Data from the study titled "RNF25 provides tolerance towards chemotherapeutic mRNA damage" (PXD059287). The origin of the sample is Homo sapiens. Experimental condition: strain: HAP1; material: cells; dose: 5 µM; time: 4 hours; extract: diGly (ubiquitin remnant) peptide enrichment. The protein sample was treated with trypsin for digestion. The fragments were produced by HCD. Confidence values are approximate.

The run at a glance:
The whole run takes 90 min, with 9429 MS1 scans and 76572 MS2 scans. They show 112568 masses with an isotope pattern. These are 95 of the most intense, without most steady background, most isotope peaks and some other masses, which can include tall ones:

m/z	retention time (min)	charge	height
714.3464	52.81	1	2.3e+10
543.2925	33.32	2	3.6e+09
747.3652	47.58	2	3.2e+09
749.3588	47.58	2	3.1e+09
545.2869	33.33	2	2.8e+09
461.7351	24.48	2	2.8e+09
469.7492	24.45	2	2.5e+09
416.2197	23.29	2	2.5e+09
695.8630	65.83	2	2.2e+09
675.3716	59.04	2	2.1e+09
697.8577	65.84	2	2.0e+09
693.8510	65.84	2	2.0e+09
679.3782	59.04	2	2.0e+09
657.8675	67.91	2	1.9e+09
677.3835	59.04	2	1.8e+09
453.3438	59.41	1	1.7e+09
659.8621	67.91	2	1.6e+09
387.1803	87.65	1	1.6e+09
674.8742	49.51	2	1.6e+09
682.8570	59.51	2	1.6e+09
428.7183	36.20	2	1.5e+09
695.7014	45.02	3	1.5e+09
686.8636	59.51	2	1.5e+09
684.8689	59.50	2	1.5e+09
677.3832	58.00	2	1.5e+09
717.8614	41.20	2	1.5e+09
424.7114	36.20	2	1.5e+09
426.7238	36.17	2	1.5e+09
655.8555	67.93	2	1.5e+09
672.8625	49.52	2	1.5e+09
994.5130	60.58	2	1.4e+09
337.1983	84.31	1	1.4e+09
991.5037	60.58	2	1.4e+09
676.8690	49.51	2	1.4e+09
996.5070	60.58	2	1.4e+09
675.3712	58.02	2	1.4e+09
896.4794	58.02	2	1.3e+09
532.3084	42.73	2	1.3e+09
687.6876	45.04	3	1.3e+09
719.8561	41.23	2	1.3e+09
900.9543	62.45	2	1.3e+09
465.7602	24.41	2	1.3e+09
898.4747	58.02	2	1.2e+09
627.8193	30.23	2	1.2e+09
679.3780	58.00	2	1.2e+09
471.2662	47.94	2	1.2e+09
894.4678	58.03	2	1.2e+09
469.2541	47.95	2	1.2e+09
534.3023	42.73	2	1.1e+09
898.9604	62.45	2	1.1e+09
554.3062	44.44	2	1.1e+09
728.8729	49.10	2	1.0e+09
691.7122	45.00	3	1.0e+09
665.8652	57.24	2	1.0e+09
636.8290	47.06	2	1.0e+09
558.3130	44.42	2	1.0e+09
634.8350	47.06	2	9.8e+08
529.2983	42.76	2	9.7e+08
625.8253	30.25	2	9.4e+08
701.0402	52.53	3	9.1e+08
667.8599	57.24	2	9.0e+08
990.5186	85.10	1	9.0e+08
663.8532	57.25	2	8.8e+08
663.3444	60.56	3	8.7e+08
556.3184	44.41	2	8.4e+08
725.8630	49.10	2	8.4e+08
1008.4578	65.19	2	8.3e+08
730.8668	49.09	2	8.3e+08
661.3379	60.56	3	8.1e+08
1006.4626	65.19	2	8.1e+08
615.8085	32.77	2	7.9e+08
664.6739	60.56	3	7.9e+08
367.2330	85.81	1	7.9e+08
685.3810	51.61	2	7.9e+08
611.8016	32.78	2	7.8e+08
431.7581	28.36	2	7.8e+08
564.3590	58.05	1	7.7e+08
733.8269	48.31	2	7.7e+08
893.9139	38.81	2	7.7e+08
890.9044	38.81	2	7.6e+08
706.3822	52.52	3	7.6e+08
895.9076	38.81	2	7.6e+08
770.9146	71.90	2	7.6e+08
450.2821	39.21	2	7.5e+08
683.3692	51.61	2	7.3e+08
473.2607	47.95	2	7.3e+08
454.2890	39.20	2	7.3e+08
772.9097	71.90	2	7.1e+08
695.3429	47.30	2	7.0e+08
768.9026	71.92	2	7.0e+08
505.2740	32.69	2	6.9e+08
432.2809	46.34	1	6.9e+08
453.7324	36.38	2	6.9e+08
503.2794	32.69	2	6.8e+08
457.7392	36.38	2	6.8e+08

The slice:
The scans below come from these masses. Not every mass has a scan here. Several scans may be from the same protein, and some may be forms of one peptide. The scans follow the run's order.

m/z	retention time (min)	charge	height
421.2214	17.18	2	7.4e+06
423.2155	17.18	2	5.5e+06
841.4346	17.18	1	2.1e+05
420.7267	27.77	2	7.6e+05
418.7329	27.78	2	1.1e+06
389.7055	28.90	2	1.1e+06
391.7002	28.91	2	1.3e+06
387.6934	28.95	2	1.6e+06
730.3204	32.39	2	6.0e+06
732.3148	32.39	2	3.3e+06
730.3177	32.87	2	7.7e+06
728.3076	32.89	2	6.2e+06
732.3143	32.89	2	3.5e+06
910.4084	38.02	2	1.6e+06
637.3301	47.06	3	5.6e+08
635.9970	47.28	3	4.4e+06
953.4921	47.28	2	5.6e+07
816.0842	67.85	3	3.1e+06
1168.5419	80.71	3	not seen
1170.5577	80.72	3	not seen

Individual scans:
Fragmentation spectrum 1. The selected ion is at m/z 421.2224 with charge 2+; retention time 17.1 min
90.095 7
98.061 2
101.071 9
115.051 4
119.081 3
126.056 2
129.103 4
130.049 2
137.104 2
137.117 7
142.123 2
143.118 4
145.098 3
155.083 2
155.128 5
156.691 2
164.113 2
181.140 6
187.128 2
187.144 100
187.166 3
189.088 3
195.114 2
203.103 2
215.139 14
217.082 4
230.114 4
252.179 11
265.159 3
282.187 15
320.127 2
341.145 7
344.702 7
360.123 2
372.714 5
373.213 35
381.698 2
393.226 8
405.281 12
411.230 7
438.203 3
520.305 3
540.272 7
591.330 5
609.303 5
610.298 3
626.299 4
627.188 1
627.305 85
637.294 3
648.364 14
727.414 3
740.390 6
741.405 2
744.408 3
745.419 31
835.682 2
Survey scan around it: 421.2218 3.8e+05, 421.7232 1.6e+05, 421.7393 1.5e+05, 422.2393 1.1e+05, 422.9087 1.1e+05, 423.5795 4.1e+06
Peak assignments:
- 181.14: y1 +R[+6.0201]
- 282.19: y2 +T
- 411.23: y3 +E
- 540.27: y4 +E
- 627.31: y5 +S
- 740.39: y6 +L
- 215.14: b2 +TL
- 164.11: y1-NH3
- 265.16: y2-NH3
- 187.14: a2
- 189.09: internal SE-CO
- 217.08: internal SE
Putative peptide: TLSEETR[+6.0201] [0.99]
From: ATPase family AAA domain-containing protein 3A (ATAD3A, Q9NVI7) (or a close relative)

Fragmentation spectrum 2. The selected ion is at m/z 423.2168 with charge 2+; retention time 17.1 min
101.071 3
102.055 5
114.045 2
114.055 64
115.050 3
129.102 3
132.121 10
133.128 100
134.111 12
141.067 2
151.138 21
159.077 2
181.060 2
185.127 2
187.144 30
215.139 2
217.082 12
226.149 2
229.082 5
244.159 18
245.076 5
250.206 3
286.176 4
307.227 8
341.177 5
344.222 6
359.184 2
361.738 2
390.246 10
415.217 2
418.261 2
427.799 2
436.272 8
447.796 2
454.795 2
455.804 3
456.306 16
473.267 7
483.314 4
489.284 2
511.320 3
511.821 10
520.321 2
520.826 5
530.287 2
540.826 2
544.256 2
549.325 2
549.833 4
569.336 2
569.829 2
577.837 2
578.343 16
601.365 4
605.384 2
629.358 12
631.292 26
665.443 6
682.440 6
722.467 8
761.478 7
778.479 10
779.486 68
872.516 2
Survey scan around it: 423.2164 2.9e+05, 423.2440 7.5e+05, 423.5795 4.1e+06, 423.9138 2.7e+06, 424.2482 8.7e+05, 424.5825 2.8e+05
Compared with scan 1, the neutral mass is about 3.99 Da heavier. Recurring here: scan 1's b2. Moved by the same mass: scan 1's y1 to 185.13, y2 to 286.18, y3 to 415.22, y4 to 544.26, y5 to 631.29.
Peak assignments:
- 185.13: y1 +R[+10.0083]
- 286.18: y2 +T
- 415.22: y3 +E
- 544.26: y4 +E
- 631.29: y5 +S
- 215.14: b2 +TL
- 187.14: a2
- 102.06: E immonium
Putative peptide: TLSEETR[+10.0083] [0.75]
From: ATPase family AAA domain-containing protein 3A (ATAD3A, Q9NVI7) (or a close relative), if the peptide is right

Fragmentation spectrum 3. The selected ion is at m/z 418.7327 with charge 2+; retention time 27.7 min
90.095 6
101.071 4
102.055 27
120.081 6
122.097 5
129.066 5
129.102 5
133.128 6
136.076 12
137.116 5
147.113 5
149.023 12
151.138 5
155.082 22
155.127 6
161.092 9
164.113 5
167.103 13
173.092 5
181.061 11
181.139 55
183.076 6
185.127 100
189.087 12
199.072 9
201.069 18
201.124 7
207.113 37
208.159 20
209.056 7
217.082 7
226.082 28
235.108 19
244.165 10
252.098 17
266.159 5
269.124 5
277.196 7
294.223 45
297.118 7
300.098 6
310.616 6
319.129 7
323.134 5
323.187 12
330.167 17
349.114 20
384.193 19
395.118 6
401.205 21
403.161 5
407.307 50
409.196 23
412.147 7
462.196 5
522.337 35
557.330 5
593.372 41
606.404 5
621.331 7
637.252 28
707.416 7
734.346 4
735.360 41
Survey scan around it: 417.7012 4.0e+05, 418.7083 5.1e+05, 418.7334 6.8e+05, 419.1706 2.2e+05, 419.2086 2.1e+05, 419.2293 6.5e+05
Peak assignments:
- 181.14: y1 +R[+6.0201]
- 294.22: y2 +I
- 407.31: y3 +I
- 522.34: y4 +D
- 593.37: y5 +A
- 707.42: y6 +N
- 164.11: y1-NH3
- 277.20: y2-NH3
- 226.08: b2-H2O
- 297.12: b3-H2O
- 412.15: b4-H2O
- 102.06: a1
Putative peptide: ENADIIR[+6.0201] [0.99]
From: ATPase family AAA domain-containing protein 3A (ATAD3A, Q9NVI7) (or a close relative)

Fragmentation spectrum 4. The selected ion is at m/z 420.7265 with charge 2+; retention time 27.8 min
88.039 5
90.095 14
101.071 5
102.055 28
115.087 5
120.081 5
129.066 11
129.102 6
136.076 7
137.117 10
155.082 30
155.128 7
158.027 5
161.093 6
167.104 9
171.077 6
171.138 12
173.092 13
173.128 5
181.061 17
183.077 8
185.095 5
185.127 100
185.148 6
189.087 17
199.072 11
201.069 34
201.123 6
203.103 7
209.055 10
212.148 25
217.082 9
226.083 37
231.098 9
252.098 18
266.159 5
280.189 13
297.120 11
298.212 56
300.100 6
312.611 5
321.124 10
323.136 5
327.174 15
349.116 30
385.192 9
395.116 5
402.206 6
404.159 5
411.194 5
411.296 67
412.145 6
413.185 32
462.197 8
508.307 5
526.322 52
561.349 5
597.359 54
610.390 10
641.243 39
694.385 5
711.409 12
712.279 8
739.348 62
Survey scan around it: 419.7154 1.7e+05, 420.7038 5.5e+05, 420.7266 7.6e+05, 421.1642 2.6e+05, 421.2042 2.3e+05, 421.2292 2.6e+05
Against scan 3, this peptide measures about 3.99 Da heavier. Moved by the same mass: that scan's y1 to 185.13, y2 to 298.21, y3 to 411.30, y4 to 526.32, y5 to 597.36.
Peak assignments:
- 185.13: y1 +R[+10.0083]
- 298.21: y2 +I
- 411.30: y3 +I
- 526.32: y4 +D
- 597.36: y5 +A
- 711.41: y6 +N
- 508.31: y4-H2O
- 226.08: b2-H2O
- 297.12: b3-H2O
- 412.15: b4-H2O
- 102.06: a1
- 88.04: D immonium
Putative peptide: ENADIIR[+10.0083] [0.99]
From: ATPase family AAA domain-containing protein 3A (ATAD3A, Q9NVI7) (or a close relative)

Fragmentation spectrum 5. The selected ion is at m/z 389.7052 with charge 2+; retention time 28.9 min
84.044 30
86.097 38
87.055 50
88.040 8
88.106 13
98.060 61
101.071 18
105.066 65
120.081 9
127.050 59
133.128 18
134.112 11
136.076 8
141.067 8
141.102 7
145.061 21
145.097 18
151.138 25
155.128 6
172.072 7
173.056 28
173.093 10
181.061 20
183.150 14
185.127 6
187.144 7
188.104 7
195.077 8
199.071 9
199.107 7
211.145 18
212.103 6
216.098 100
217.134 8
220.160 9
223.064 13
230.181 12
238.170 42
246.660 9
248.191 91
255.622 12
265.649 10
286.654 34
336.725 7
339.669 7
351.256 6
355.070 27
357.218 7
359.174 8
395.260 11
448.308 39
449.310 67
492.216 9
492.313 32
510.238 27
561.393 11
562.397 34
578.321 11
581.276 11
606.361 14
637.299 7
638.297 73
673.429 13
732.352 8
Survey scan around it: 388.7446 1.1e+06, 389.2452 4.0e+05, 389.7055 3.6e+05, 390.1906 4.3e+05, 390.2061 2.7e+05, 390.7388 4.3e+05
Peak assignments:
- 151.14: y1 +K[+4.0251]
- 248.19: y2 +P
- 395.26: y3 +F
- 492.31: y4 +P
- 246.66: y4 2+
- 606.36: y5 +N
- 173.06: b2 +GD
- 133.13: y1-H2O
- 134.11: y1-NH3
- 230.18: y2-H2O
- 145.06: a2
- 87.06: N immonium
- 88.04: D immonium
- 120.08: F immonium
Putative peptide: GDNPFPK[+4.0251] [0.99]
From: Aldo-keto reductase family 1 member A1 (AKR1A1, P14550)

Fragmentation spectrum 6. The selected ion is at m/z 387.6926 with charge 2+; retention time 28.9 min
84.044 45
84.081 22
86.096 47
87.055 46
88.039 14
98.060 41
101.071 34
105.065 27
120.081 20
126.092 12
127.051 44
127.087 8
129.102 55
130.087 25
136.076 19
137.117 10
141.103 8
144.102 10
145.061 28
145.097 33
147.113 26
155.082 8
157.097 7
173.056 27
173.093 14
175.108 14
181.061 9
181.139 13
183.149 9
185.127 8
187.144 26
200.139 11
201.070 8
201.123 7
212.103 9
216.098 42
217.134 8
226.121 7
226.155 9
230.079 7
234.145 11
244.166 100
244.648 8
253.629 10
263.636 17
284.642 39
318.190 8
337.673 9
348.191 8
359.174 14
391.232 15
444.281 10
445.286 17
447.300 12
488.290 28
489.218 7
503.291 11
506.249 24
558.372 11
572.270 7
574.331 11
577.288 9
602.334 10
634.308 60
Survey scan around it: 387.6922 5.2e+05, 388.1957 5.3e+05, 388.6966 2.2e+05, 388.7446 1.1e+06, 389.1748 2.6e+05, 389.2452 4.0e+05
Compared with scan 5, this peptide measures about 4.03 Da lighter. Recurring here: that scan's b2. Moved by the same mass, divided by the ion's charge: scan 5's y1 to 147.11, y2 to 244.17, y3 to 391.23, y4 to 488.29, y4 2+ to 244.65.
Peak assignments:
- 147.11: y1 +K
- 244.17: y2 +P
- 391.23: y3 +F
- 488.29: y4 +P
- 244.65: y4 2+
- 602.33: y5 +N
- 173.06: b2 +GD
- 129.10: y1-H2O
- 130.09: y1-NH3
- 226.16: y2-H2O
- 145.06: a2
- 359.17: internal NPF
- 84.08: K-NH3 immonium
- 87.06: N immonium
- 88.04: D immonium
- 120.08: F immonium
Putative peptide: GDNPFPK [0.99]
From: Aldo-keto reductase family 1 member A1 (AKR1A1, P14550)

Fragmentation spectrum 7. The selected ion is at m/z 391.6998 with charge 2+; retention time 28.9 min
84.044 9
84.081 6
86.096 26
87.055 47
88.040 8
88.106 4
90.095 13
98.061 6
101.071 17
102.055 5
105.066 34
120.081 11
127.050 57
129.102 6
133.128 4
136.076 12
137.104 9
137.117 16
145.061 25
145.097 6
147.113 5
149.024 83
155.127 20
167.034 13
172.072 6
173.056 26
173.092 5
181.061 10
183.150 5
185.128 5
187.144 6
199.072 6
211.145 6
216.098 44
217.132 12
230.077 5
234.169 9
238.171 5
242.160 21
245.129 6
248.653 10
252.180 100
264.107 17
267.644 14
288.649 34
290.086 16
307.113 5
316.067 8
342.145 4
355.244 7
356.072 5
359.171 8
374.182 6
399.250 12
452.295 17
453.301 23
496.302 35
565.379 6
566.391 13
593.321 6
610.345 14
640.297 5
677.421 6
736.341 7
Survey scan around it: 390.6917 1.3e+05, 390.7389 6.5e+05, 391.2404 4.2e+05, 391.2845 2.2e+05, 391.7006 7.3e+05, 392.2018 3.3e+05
Relative to scan 6, the neutral mass is about 8.01 Da heavier. The peaks in common include scan 6's b2. Shifted by that mass, divided by the ion's charge: scan 6's y1 to 155.13, y2 to 252.18, y3 to 399.25, y4 to 496.30, y4 2+ to 248.65.
Peak assignments:
- 155.13: y1 +K[+8.0142]
- 252.18: y2 +P
- 399.25: y3 +F
- 496.30: y4 +P
- 248.65: y4 2+
- 610.35: y5 +N
- 173.06: b2 +GD
- 137.12: y1-H2O
- 234.17: y2-H2O
- 593.32: y5-NH3
- 145.06: a2
- 359.17: internal NPF
- 87.06: N immonium
- 88.04: D immonium
- 120.08: F immonium
Putative peptide: GDNPFPK[+8.0142] [0.99]
From: Aldo-keto reductase family 1 member A1 (AKR1A1, P14550)

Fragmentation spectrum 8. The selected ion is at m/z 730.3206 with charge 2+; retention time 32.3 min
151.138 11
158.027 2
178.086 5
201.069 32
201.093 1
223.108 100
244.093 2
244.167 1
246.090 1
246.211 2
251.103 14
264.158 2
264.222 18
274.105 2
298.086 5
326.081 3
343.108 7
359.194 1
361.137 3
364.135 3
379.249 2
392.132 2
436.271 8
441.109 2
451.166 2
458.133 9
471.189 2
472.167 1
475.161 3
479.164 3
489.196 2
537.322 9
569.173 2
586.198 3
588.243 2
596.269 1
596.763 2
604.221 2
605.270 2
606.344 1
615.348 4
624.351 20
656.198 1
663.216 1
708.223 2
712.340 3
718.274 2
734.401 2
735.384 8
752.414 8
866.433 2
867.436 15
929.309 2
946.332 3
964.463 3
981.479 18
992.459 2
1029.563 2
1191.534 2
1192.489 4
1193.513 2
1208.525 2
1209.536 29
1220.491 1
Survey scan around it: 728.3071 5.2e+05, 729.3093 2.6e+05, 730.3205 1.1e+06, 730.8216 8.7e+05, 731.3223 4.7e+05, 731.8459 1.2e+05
Peak assignments:
- 151.14: y1 +K[+4.0251]
- 264.22: y2 +I
- 379.25: y3 +D
- 436.27: y4 +G
- 537.32: y5 +T
- 624.35: y6 +S
- 752.41: y7 +Q
- 867.44: y8 +D
- 981.48: y9 +N
- 1209.54: y10 +C[+125.0477]
- 605.27: y10 2+
- 251.10: b2 +SY
- 479.16: b3 +C[+125.0477]
- 708.22: b5 +ND
- 246.21: y2-H2O
- 606.34: y6-H2O
- 734.40: y7-H2O
- 735.38: y7-NH3
- 1191.53: y10-H2O
- 596.27: y10-H2O 2+
- 596.76: y10-NH3 2+
- 223.11: a2
- 451.17: a3
- 244.09: internal DQ
- 274.11: internal TGD
- 343.11: internal C[+125.0477]N
- 361.14: internal STGD
- 458.13: internal C[+125.0477]ND
Putative peptide: SYC[+125.0477]NDQSTGDIK[+4.0251] [0.90]
From: Hypoxanthine-guanine phosphoribosyltransferase (HPRT1, P00492)

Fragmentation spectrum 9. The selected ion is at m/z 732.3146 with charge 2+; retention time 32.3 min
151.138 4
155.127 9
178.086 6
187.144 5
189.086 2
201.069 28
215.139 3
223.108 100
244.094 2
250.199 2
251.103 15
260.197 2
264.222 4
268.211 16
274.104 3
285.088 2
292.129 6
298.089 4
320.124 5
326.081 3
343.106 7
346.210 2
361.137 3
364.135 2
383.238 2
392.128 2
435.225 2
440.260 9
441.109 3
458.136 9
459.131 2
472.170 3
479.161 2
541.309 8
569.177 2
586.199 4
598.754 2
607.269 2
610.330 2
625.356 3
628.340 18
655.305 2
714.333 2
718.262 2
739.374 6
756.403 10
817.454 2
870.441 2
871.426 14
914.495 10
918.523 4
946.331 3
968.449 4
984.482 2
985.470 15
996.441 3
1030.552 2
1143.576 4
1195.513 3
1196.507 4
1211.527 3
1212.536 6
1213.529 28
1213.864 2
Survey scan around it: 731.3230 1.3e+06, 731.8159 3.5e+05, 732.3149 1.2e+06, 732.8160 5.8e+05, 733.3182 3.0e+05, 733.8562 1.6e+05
Relative to scan 8, the neutral mass is about 3.99 Da heavier. Shared peaks include scan 8's b2 and b3. Moved by the same mass: that scan's y1 to 155.13, y2 to 268.21, y3 to 383.24, y4 to 440.26, y5 to 541.31.
Peak assignments:
- 155.13: y1 +K[+8.0142]
- 268.21: y2 +I
- 383.24: y3 +D
- 440.26: y4 +G
- 541.31: y5 +T
- 628.34: y6 +S
- 756.40: y7 +Q
- 871.43: y8 +D
- 985.47: y9 +N
- 1213.53: y10 +C[+125.0477]
- 607.27: y10 2+
- 251.10: b2 +SY
- 479.16: b3 +C[+125.0477]
- 250.20: y2-H2O
- 610.33: y6-H2O
- 739.37: y7-NH3
- 968.45: y9-NH3
- 1195.51: y10-H2O
- 1196.51: y10-NH3
- 598.75: y10-NH3 2+
- 223.11: a2
- 189.09: internal ST
- 244.09: internal DQ
- 274.10: internal TGD
- 343.11: internal C[+125.0477]N
- 361.14: internal STGD
- 364.14: internal YC[+125.0477]-CO
- 392.13: internal YC[+125.0477]
- 458.14: internal C[+125.0477]ND
Putative peptide: SYC[+125.0477]NDQSTGDIK[+8.0142] [0.90]
From: Hypoxanthine-guanine phosphoribosyltransferase (HPRT1, P00492)

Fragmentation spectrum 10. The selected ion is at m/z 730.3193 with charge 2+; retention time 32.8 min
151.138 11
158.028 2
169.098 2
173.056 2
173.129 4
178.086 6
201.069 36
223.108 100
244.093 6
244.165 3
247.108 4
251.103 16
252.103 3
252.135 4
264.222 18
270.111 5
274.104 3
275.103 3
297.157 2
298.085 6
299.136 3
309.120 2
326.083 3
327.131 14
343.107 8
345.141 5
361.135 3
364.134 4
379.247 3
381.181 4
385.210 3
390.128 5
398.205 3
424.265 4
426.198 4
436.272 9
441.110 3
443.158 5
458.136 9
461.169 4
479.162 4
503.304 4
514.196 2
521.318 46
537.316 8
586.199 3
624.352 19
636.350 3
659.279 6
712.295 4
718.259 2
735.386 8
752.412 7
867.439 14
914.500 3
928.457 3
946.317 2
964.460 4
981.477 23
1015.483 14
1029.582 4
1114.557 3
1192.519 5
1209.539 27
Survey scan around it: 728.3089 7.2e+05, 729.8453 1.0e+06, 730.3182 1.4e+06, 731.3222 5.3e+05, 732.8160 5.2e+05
The same precursor as scan 8 and at about the same time. The peaks in common include scan 8's y3, y4, y5, y6, y7, y8, y9 and y10.
Peak assignments:
- 151.14: y1 +K[+4.0251]
- 264.22: y2 +I
- 379.25: y3 +D
- 436.27: y4 +G
- 537.32: y5 +T
- 624.35: y6 +S
- 752.41: y7 +Q
- 867.44: y8 +D
- 981.48: y9 +N
- 1209.54: y10 +C[+125.0477]
- 251.10: b2 +SY
- 479.16: b3 +C[+125.0477]
- 735.39: y7-NH3
- 964.46: y9-NH3
- 1192.52: y10-NH3
- 223.11: a2
- 173.06: internal GD
- 244.09: internal DQ
- 274.10: internal TGD
- 343.11: internal C[+125.0477]N
- 361.14: internal STGD
- 458.14: internal C[+125.0477]ND
Putative peptide: SYC[+125.0477]NDQSTGDIK[+4.0251] [0.90]
From: Hypoxanthine-guanine phosphoribosyltransferase (HPRT1, P00492)

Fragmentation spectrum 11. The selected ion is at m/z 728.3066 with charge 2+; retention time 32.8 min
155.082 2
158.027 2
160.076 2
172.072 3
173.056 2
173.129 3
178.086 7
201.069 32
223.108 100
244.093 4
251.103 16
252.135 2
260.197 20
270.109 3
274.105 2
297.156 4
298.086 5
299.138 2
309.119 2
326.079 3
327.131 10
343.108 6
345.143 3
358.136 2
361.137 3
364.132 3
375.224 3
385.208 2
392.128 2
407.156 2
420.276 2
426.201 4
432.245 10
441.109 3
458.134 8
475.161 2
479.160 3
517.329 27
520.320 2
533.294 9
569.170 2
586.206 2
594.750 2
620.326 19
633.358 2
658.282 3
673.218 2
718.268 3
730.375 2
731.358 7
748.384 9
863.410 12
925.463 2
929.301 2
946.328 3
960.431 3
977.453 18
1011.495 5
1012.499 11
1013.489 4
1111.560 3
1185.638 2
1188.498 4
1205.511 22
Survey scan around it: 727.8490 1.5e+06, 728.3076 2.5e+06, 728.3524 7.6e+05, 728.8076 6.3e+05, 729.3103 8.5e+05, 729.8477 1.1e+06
Compared with scan 10, the neutral mass is about 4.03 Da lighter. Recurring here: scan 10's b2 and b3. Moved by the same mass: scan 10's y2 to 260.20, y3 to 375.22, y4 to 432.25, y5 to 533.29, y6 to 620.33.
Peak assignments:
- 260.20: y2 +IK
- 375.22: y3 +D
- 432.25: y4 +G
- 533.29: y5 +T
- 620.33: y6 +S
- 748.38: y7 +Q
- 863.41: y8 +D
- 977.45: y9 +N
- 1205.51: y10 +C[+125.0477]
- 251.10: b2 +SY
- 479.16: b3 +C[+125.0477]
- 730.38: y7-H2O
- 731.36: y7-NH3
- 960.43: y9-NH3
- 594.75: y10-NH3 2+
- 223.11: a2
- 173.06: internal GD
- 244.09: internal DQ
- 274.11: internal TGD
- 343.11: internal C[+125.0477]N
- 358.14: internal NDQ
- 361.14: internal STGD
- 364.13: internal YC[+125.0477]-CO
- 392.13: internal YC[+125.0477]
- 458.13: internal C[+125.0477]ND
Putative peptide: SYC[+125.0477]NDQSTGDIK [0.90]
From: Hypoxanthine-guanine phosphoribosyltransferase (HPRT1, P00492)

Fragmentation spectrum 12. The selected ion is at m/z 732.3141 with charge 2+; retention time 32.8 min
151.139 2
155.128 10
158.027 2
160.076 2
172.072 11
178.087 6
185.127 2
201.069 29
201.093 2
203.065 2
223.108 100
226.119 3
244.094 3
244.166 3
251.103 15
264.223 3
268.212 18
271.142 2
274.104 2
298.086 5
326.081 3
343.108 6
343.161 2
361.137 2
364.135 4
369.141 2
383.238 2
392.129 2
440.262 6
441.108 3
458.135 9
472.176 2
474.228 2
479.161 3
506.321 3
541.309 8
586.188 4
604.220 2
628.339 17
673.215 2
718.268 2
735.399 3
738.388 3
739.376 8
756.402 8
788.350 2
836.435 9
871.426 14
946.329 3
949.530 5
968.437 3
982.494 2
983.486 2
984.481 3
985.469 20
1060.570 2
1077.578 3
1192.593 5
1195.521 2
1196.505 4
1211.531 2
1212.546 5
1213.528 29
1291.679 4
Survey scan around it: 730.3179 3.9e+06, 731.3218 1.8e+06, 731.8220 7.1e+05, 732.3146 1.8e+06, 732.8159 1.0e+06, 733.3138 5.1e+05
The same precursor as scan 9. The peaks in common include scan 9's y3, y4, y5, y6, y7, y8, y9 and y10.
Peak assignments:
- 155.13: y1 +K[+8.0142]
- 268.21: y2 +I
- 383.24: y3 +D
- 440.26: y4 +G
- 541.31: y5 +T
- 628.34: y6 +S
- 756.40: y7 +Q
- 871.43: y8 +D
- 985.47: y9 +N
- 1213.53: y10 +C[+125.0477]
- 251.10: b2 +SY
- 479.16: b3 +C[+125.0477]
- 738.39: y7-H2O
- 739.38: y7-NH3
- 968.44: y9-NH3
- 1195.52: y10-H2O
- 1196.51: y10-NH3
- 223.11: a2
- 244.09: internal DQ
- 274.10: internal TGD
- 343.11: internal C[+125.0477]N
- 361.14: internal STGD
- 364.14: internal YC[+125.0477]-CO
- 392.13: internal YC[+125.0477]
- 458.14: internal C[+125.0477]ND
Putative peptide: SYC[+125.0477]NDQSTGDIK[+8.0142] [0.90]
From: Hypoxanthine-guanine phosphoribosyltransferase (HPRT1, P00492)

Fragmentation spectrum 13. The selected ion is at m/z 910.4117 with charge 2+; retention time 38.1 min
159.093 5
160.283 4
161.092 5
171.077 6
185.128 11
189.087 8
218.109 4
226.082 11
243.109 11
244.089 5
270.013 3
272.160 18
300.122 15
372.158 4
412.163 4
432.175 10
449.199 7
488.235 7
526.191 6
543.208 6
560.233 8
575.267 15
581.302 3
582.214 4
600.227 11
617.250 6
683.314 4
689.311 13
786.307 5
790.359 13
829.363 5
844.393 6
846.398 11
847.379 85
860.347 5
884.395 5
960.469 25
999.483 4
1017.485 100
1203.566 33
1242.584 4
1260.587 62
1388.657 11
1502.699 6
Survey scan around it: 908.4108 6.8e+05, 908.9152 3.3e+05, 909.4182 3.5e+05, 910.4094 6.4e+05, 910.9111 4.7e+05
Peak assignments:
- 185.13: y1 +R[+10.0083]
- 272.16: y2 +S
- 488.24: y4 +SE
- 575.27: y5 +S
- 689.31: y6 +N
- 790.36: y7 +T
- 847.38: y8 +G
- 960.47: y9 +L
- 1017.49: y10 +G
- 1203.57: y11 +W
- 1260.59: y12 +G
- 1388.66: y13 +Q
- 1502.70: y14 +N
- 189.09: b2 +TS
- 432.18: b4 +EN
- 560.23: b5 +Q
- 617.25: b6 +G
- 829.36: y8-H2O
- 999.48: y10-H2O
- 1242.58: y12-H2O
- 171.08: b2-H2O
- 300.12: b3-H2O
- 543.21: b5-NH3
- 600.23: b6-NH3
- 786.31: b7-NH3
- 161.09: a2
- 243.11: internal NQ
- 159.09: W immonium
Putative peptide: TSENQGWGLGTNSSESR[+10.0083] [0.99]
From: Ataxin-7-like protein 3 (ATXN7L3, Q14CW9)

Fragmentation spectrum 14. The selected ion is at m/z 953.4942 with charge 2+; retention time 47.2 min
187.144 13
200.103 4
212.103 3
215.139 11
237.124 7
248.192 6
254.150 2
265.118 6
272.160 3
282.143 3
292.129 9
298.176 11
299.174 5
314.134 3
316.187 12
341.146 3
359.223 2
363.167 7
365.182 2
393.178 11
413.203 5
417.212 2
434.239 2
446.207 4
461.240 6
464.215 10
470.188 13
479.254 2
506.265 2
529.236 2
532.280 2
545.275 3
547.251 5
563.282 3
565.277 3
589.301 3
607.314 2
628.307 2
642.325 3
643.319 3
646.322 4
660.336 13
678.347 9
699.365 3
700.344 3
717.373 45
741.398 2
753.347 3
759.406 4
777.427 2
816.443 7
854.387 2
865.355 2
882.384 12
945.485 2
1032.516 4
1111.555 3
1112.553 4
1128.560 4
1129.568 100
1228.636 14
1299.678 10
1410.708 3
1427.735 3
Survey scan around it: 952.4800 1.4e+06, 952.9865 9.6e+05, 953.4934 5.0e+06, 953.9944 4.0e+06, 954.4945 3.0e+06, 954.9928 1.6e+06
Peak assignments:
- 248.19: y2 +PK[+4.0251]
- 717.37: y6
- 816.44: y7 +V
- 945.49: y8 +E
- 1032.52: y9 +S
- 1129.57: y10 +P
- 1228.64: y11 +V
- 1299.68: y12 +A
- 1427.74: y13 +Q
- 215.14: b2 +TI
- 316.19: b3 +T
- 479.25: b4 +Y
- 607.31: b5 +Q
- 678.35: b6 +A
- 359.22: y3-H2O
- 699.37: y6-H2O
- 700.34: y6-NH3
- 1111.56: y10-H2O
- 1112.55: y10-NH3
- 1410.71: y13-NH3
- 298.18: b3-H2O
- 461.24: b4-H2O
- 589.30: b5-H2O
- 660.34: b6-H2O
- 759.41: b7-H2O
- 187.14: a2
- 200.10: internal QA
- 212.10: internal PN
- 237.12: internal TY-CO
- 265.12: internal TY
- 292.13: internal YQ
- 299.17: internal QAV
- 314.13: internal PSE
- 341.15: internal PNE
- 363.17: internal YQA
- 393.18: internal TYQ
- 413.20: internal VPSE
- 464.22: internal TYQA
- 470.19: internal PNEE
- 506.27: internal ITYQ
Putative peptide: TITYQAVPSEVPNEEPK[+4.0251] [0.99]
From: Eukaryotic translation initiation factor 2A (EIF2A, Q9BY44)

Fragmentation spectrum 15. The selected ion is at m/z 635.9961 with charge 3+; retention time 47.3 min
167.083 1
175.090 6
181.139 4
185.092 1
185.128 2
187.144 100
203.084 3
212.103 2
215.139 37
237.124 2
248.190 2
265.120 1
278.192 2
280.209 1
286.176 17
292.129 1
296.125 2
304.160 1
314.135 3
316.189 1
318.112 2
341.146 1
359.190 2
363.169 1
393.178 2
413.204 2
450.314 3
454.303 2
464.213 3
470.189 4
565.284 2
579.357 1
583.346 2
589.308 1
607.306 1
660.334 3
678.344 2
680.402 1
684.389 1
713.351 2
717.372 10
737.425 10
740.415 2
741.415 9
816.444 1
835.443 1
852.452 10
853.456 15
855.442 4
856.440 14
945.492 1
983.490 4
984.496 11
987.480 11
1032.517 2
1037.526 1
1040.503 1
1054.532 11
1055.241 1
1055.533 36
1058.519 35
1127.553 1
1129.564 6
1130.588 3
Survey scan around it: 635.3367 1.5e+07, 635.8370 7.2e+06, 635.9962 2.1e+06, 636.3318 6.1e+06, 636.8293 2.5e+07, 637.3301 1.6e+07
The same neutral mass as scan 14, in a different charge state and at about the same time. The peaks in common include scan 14's b5, b6, y2, y6, y7, y8, y9 and y10.
Peak assignments:
- 248.19: y2 +PK[+4.0251]
- 717.37: y6
- 359.19: y6 2+
- 816.44: y7 +V
- 945.49: y8 +E
- 1032.52: y9 +S
- 1129.56: y10 +P
- 565.28: y10 2+
- 215.14: b2 +TI
- 316.19: b3 +T
- 607.31: b5 +YQ
- 678.34: b6 +A
- 589.31: b5-H2O
- 660.33: b6-H2O
- 856.44: b8-H2O
- 187.14: a2
- 167.08: internal PS-H2O
- 185.09: internal PS
- 212.10: internal PN
- 237.12: internal TY-CO
- 265.12: internal TY
- 292.13: internal YQ
- 296.13: internal PSE-H2O
- 314.14: internal PSE
- 341.15: internal PNE
- 363.17: internal YQA
- 393.18: internal TYQ
- 413.20: internal VPSE
- 464.21: internal TYQA
- 470.19: internal PNEE
Putative peptide: TITYQAVPSEVPNEEPK[+4.0251] [0.99]
From: Eukaryotic translation initiation factor 2A (EIF2A, Q9BY44)

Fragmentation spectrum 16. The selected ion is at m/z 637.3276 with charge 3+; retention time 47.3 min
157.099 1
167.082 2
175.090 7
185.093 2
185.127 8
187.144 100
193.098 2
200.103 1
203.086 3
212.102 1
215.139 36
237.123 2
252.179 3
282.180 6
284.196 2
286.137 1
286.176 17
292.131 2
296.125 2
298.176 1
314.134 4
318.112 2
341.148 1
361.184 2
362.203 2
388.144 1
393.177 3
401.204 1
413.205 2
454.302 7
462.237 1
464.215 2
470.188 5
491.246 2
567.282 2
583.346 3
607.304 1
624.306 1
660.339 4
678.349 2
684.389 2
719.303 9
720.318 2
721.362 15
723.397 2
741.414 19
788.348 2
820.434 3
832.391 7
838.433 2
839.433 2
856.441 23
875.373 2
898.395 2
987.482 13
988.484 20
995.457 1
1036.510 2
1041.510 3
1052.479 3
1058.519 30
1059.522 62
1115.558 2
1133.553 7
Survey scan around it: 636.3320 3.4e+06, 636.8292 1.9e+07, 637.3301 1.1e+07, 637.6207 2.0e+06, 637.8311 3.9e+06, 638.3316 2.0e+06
Against scan 14, the neutral mass is about 3.99 Da heavier. The peaks in common include that scan's b2, b5 and b6. Shifted by that mass: scan 14's y2 to 252.18, y6 to 721.36, y7 to 820.43, y9 to 1036.51, y10 to 1133.55.
Peak assignments:
- 252.18: y2 +PK[+8.0142]
- 624.31: y5 +NEE
- 721.36: y6 +P
- 361.18: y6 2+
- 820.43: y7 +V
- 1036.51: y9 +SE
- 1133.55: y10 +P
- 567.28: y10 2+
- 215.14: b2 +TI
- 607.30: b5 +TYQ
- 678.35: b6 +A
- 1115.56: y10-H2O
- 298.18: b3-H2O
- 660.34: b6-H2O
- 856.44: b8-H2O
- 187.14: a2
- 157.10: internal PS-CO
- 167.08: internal PS-H2O
- 185.09: internal PS
- 200.10: internal QA
- 212.10: internal PN
- 292.13: internal YQ
- 296.13: internal PSE-H2O
- 314.13: internal PSE
- 341.15: internal PNE
- 393.18: internal TYQ
- 413.21: internal VPSE
- 462.24: internal YQAV
- 464.22: internal TYQA
- 470.19: internal PNEE
Putative peptide: TITYQAVPSEVPNEEPK[+8.0142] [0.99]
From: Eukaryotic translation initiation factor 2A (EIF2A, Q9BY44)

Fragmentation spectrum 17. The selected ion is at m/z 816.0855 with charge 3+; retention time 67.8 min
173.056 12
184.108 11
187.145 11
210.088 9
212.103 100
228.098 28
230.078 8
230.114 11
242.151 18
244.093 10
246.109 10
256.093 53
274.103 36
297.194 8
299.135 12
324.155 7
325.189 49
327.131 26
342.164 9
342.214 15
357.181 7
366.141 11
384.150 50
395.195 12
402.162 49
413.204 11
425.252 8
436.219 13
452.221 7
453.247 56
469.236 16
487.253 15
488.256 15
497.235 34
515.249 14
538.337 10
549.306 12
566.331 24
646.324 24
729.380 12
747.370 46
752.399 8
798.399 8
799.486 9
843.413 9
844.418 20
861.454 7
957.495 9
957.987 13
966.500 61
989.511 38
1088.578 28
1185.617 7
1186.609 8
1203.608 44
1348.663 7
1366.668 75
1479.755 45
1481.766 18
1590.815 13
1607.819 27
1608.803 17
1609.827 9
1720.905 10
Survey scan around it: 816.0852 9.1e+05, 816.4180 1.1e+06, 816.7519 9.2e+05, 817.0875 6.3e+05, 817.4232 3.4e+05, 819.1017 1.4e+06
Peak assignments:
- 488.26: y3 +C[+125.0477]LK
- 646.32: y5 +GT
- 747.37: y6 +T
- 989.51: y7 +K[+114.0429]
- 1088.58: y8 +V
- 1203.61: y9 +D
- 1366.67: y10 +Y
- 1479.76: y11 +L
- 1607.82: y12 +Q
- 1720.91: y13 +L
- 966.50: y15 2+ +PN
- 173.06: b2 +DG
- 274.10: b3 +T
- 402.16: b5 +AG
- 515.25: b6 +I
- 1348.66: y10-H2O
- 957.50: y15-H2O 2+
- 957.99: y15-NH3 2+
- 256.09: b3-H2O
- 327.13: b4-H2O
- 384.15: b5-H2O
- 497.24: b6-H2O
- 246.11: a3
- 487.25: a6
- 184.11: internal PN-CO
- 212.10: internal PN
- 230.11: internal GTA
- 242.15: internal LQ
- 325.19: internal IPN
- 342.21: internal VK[+114.0429]
- 453.25: internal PNLQ
- 566.33: internal PNLQL
Putative peptide: DGTAGIPNLQLYDVK[+114.0429]TGTC[+125.0477]LK [0.90]
From: Eukaryotic translation initiation factor 2A (EIF2A, Q9BY44)

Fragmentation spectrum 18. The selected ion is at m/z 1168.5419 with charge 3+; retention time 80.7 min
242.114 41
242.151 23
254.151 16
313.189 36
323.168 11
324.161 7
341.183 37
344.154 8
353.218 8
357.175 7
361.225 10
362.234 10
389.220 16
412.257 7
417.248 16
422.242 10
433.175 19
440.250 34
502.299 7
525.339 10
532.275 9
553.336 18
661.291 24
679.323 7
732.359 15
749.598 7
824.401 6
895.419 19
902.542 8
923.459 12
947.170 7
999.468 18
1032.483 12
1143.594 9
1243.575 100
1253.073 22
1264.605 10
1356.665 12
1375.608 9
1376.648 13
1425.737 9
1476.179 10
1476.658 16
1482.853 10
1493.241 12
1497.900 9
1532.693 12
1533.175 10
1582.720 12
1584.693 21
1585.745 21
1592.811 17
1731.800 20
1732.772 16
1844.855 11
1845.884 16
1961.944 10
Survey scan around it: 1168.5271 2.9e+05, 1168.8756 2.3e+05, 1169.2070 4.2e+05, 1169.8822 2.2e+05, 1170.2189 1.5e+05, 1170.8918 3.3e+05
Peak assignments:
- 417.25: y3 +LER
- 532.28: y4 +D
- 732.36: y6 +AE
- 895.42: y7 +Y
- 1032.48: y8 +H
- 1243.58: y10 +PN
- 1356.67: y11 +I
- 1584.69: y12 +C[+125.0477]
- 1731.80: y13 +F
- 1844.86: y14 +L
- 1253.07: y20 2+
- 1532.69: y25 2+
- 242.11: b3 +SPG
- 341.18: b4 +V
- 440.25: b5 +V
- 553.34: b6 +I
- 999.47: b10
- 323.17: b4-H2O
- 422.24: b5-H2O
- 313.19: a4
- 412.26: a5
- 525.34: a6
- 254.15: internal PGV
- 353.22: internal PGVV
- 433.18: internal PGYD
Putative peptide: SPGVVISDDEPGYDLDLFC[+125.0477]IPNHYAEDLER [0.90]
From: Hypoxanthine-guanine phosphoribosyltransferase (HPRT1, P00492)

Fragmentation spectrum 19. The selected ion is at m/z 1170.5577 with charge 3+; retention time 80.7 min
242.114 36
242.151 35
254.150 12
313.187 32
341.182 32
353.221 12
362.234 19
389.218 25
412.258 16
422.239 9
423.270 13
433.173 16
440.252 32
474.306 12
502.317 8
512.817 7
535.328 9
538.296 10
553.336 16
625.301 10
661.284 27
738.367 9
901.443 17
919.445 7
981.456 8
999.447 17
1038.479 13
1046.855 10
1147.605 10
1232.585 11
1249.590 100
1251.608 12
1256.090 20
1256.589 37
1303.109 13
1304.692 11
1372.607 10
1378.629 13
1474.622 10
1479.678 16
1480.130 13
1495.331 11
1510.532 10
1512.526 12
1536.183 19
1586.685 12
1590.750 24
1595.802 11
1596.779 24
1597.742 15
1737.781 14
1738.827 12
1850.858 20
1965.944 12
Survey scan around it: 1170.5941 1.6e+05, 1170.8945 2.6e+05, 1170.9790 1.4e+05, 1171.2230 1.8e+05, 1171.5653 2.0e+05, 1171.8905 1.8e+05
Compared with scan 18, the neutral mass is about 6.05 Da heavier. Shared peaks include scan 18's b3, b4, b5, b6 and b10. Shifted by that mass, divided by the ion's charge: that scan's y12 to 1590.75, y20 2+ to 1256.09.
Peak assignments:
- 423.27: y3 +LER[+6.0201]
- 538.30: y4 +D
- 738.37: y6 +AE
- 901.44: y7 +Y
- 1038.48: y8 +H
- 1249.59: y10 +PN
- 625.30: y10 2+
- 1590.75: y12 +C[+125.0477]I
- 1737.78: y13 +F
- 1850.86: y14 +L
- 1965.94: y15 +D
- 1256.09: y20 2+
- 242.11: b3 +SPG
- 341.18: b4 +V
- 440.25: b5 +V
- 553.34: b6 +I
- 999.45: b10
- 1232.59: y10-NH3
- 422.24: b5-H2O
- 535.33: b6-H2O
- 981.46: b10-H2O
- 313.19: a4
- 412.26: a5
- 254.15: internal PGV
- 353.22: internal PGVV
- 433.17: internal PGYD
- 661.28: internal PGYDLD
- 1256.59: y20 2+ iso1
Putative peptide: SPGVVISDDEPGYDLDLFC[+125.0477]IPNHYAEDLER[+6.0201] [0.90]
From: Hypoxanthine-guanine phosphoribosyltransferase (HPRT1, P00492)

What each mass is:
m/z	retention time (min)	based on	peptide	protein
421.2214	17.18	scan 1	TLSEETR[+6.0201]	ATAD3A (or a close relative)
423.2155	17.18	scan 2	TLSEETR[+10.0083] (uncertain)	ATAD3A (or a close relative), if the peptide is right
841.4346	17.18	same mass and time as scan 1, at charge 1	TLSEETR[+6.0201]	ATAD3A (or a close relative)
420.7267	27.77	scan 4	ENADIIR[+10.0083]	ATAD3A (or a close relative)
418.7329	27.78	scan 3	ENADIIR[+6.0201]	ATAD3A (or a close relative)
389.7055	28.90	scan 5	GDNPFPK[+4.0251]	AKR1A1
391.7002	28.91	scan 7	GDNPFPK[+8.0142]	AKR1A1
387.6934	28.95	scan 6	GDNPFPK	AKR1A1
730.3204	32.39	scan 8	SYC[+125.0477]NDQSTGDIK[+4.0251]	HPRT1
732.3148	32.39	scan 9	SYC[+125.0477]NDQSTGDIK[+8.0142]	HPRT1
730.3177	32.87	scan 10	SYC[+125.0477]NDQSTGDIK[+4.0251]	HPRT1
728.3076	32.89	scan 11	SYC[+125.0477]NDQSTGDIK	HPRT1
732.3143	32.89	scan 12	SYC[+125.0477]NDQSTGDIK[+8.0142]	HPRT1
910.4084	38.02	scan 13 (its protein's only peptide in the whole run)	TSENQGWGLGTNSSESR[+10.0083]	ATXN7L3 (rests on one peptide)
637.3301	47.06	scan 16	TITYQAVPSEVPNEEPK[+8.0142]	EIF2A
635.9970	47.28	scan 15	TITYQAVPSEVPNEEPK[+4.0251]	EIF2A
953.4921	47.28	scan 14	TITYQAVPSEVPNEEPK[+4.0251]	EIF2A
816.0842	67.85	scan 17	DGTAGIPNLQLYDVK[+114.0429]TGTC[+125.0477]LK	EIF2A
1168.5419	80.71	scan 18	SPGVVISDDEPGYDLDLFC[+125.0477]IPNHYAEDLER	HPRT1
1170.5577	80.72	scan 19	SPGVVISDDEPGYDLDLFC[+125.0477]IPNHYAEDLER[+6.0201]	HPRT1

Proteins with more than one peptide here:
- Scans 1, 3 and 4: 2 peptides of ATPase family AAA domain-containing protein 3A (ATAD3A, Q9NVI7). These scans cover residues 118-124 and 202-208 of its 586 residues. Each could also come from a close relative. Scan 2 may belong here too.
- Scans 8, 9, 10, 11, 12, 18 and 19: 2 peptides of Hypoxanthine-guanine phosphoribosyltransferase (HPRT1, P00492). These scans cover residues 5-34 and 104-115 of its 218 residues.
- Scans 14, 15, 16 and 17: 2 peptides of Eukaryotic translation initiation factor 2A (EIF2A, Q9BY44). These scans cover residues 101-121 and 425-441 of its 585 residues.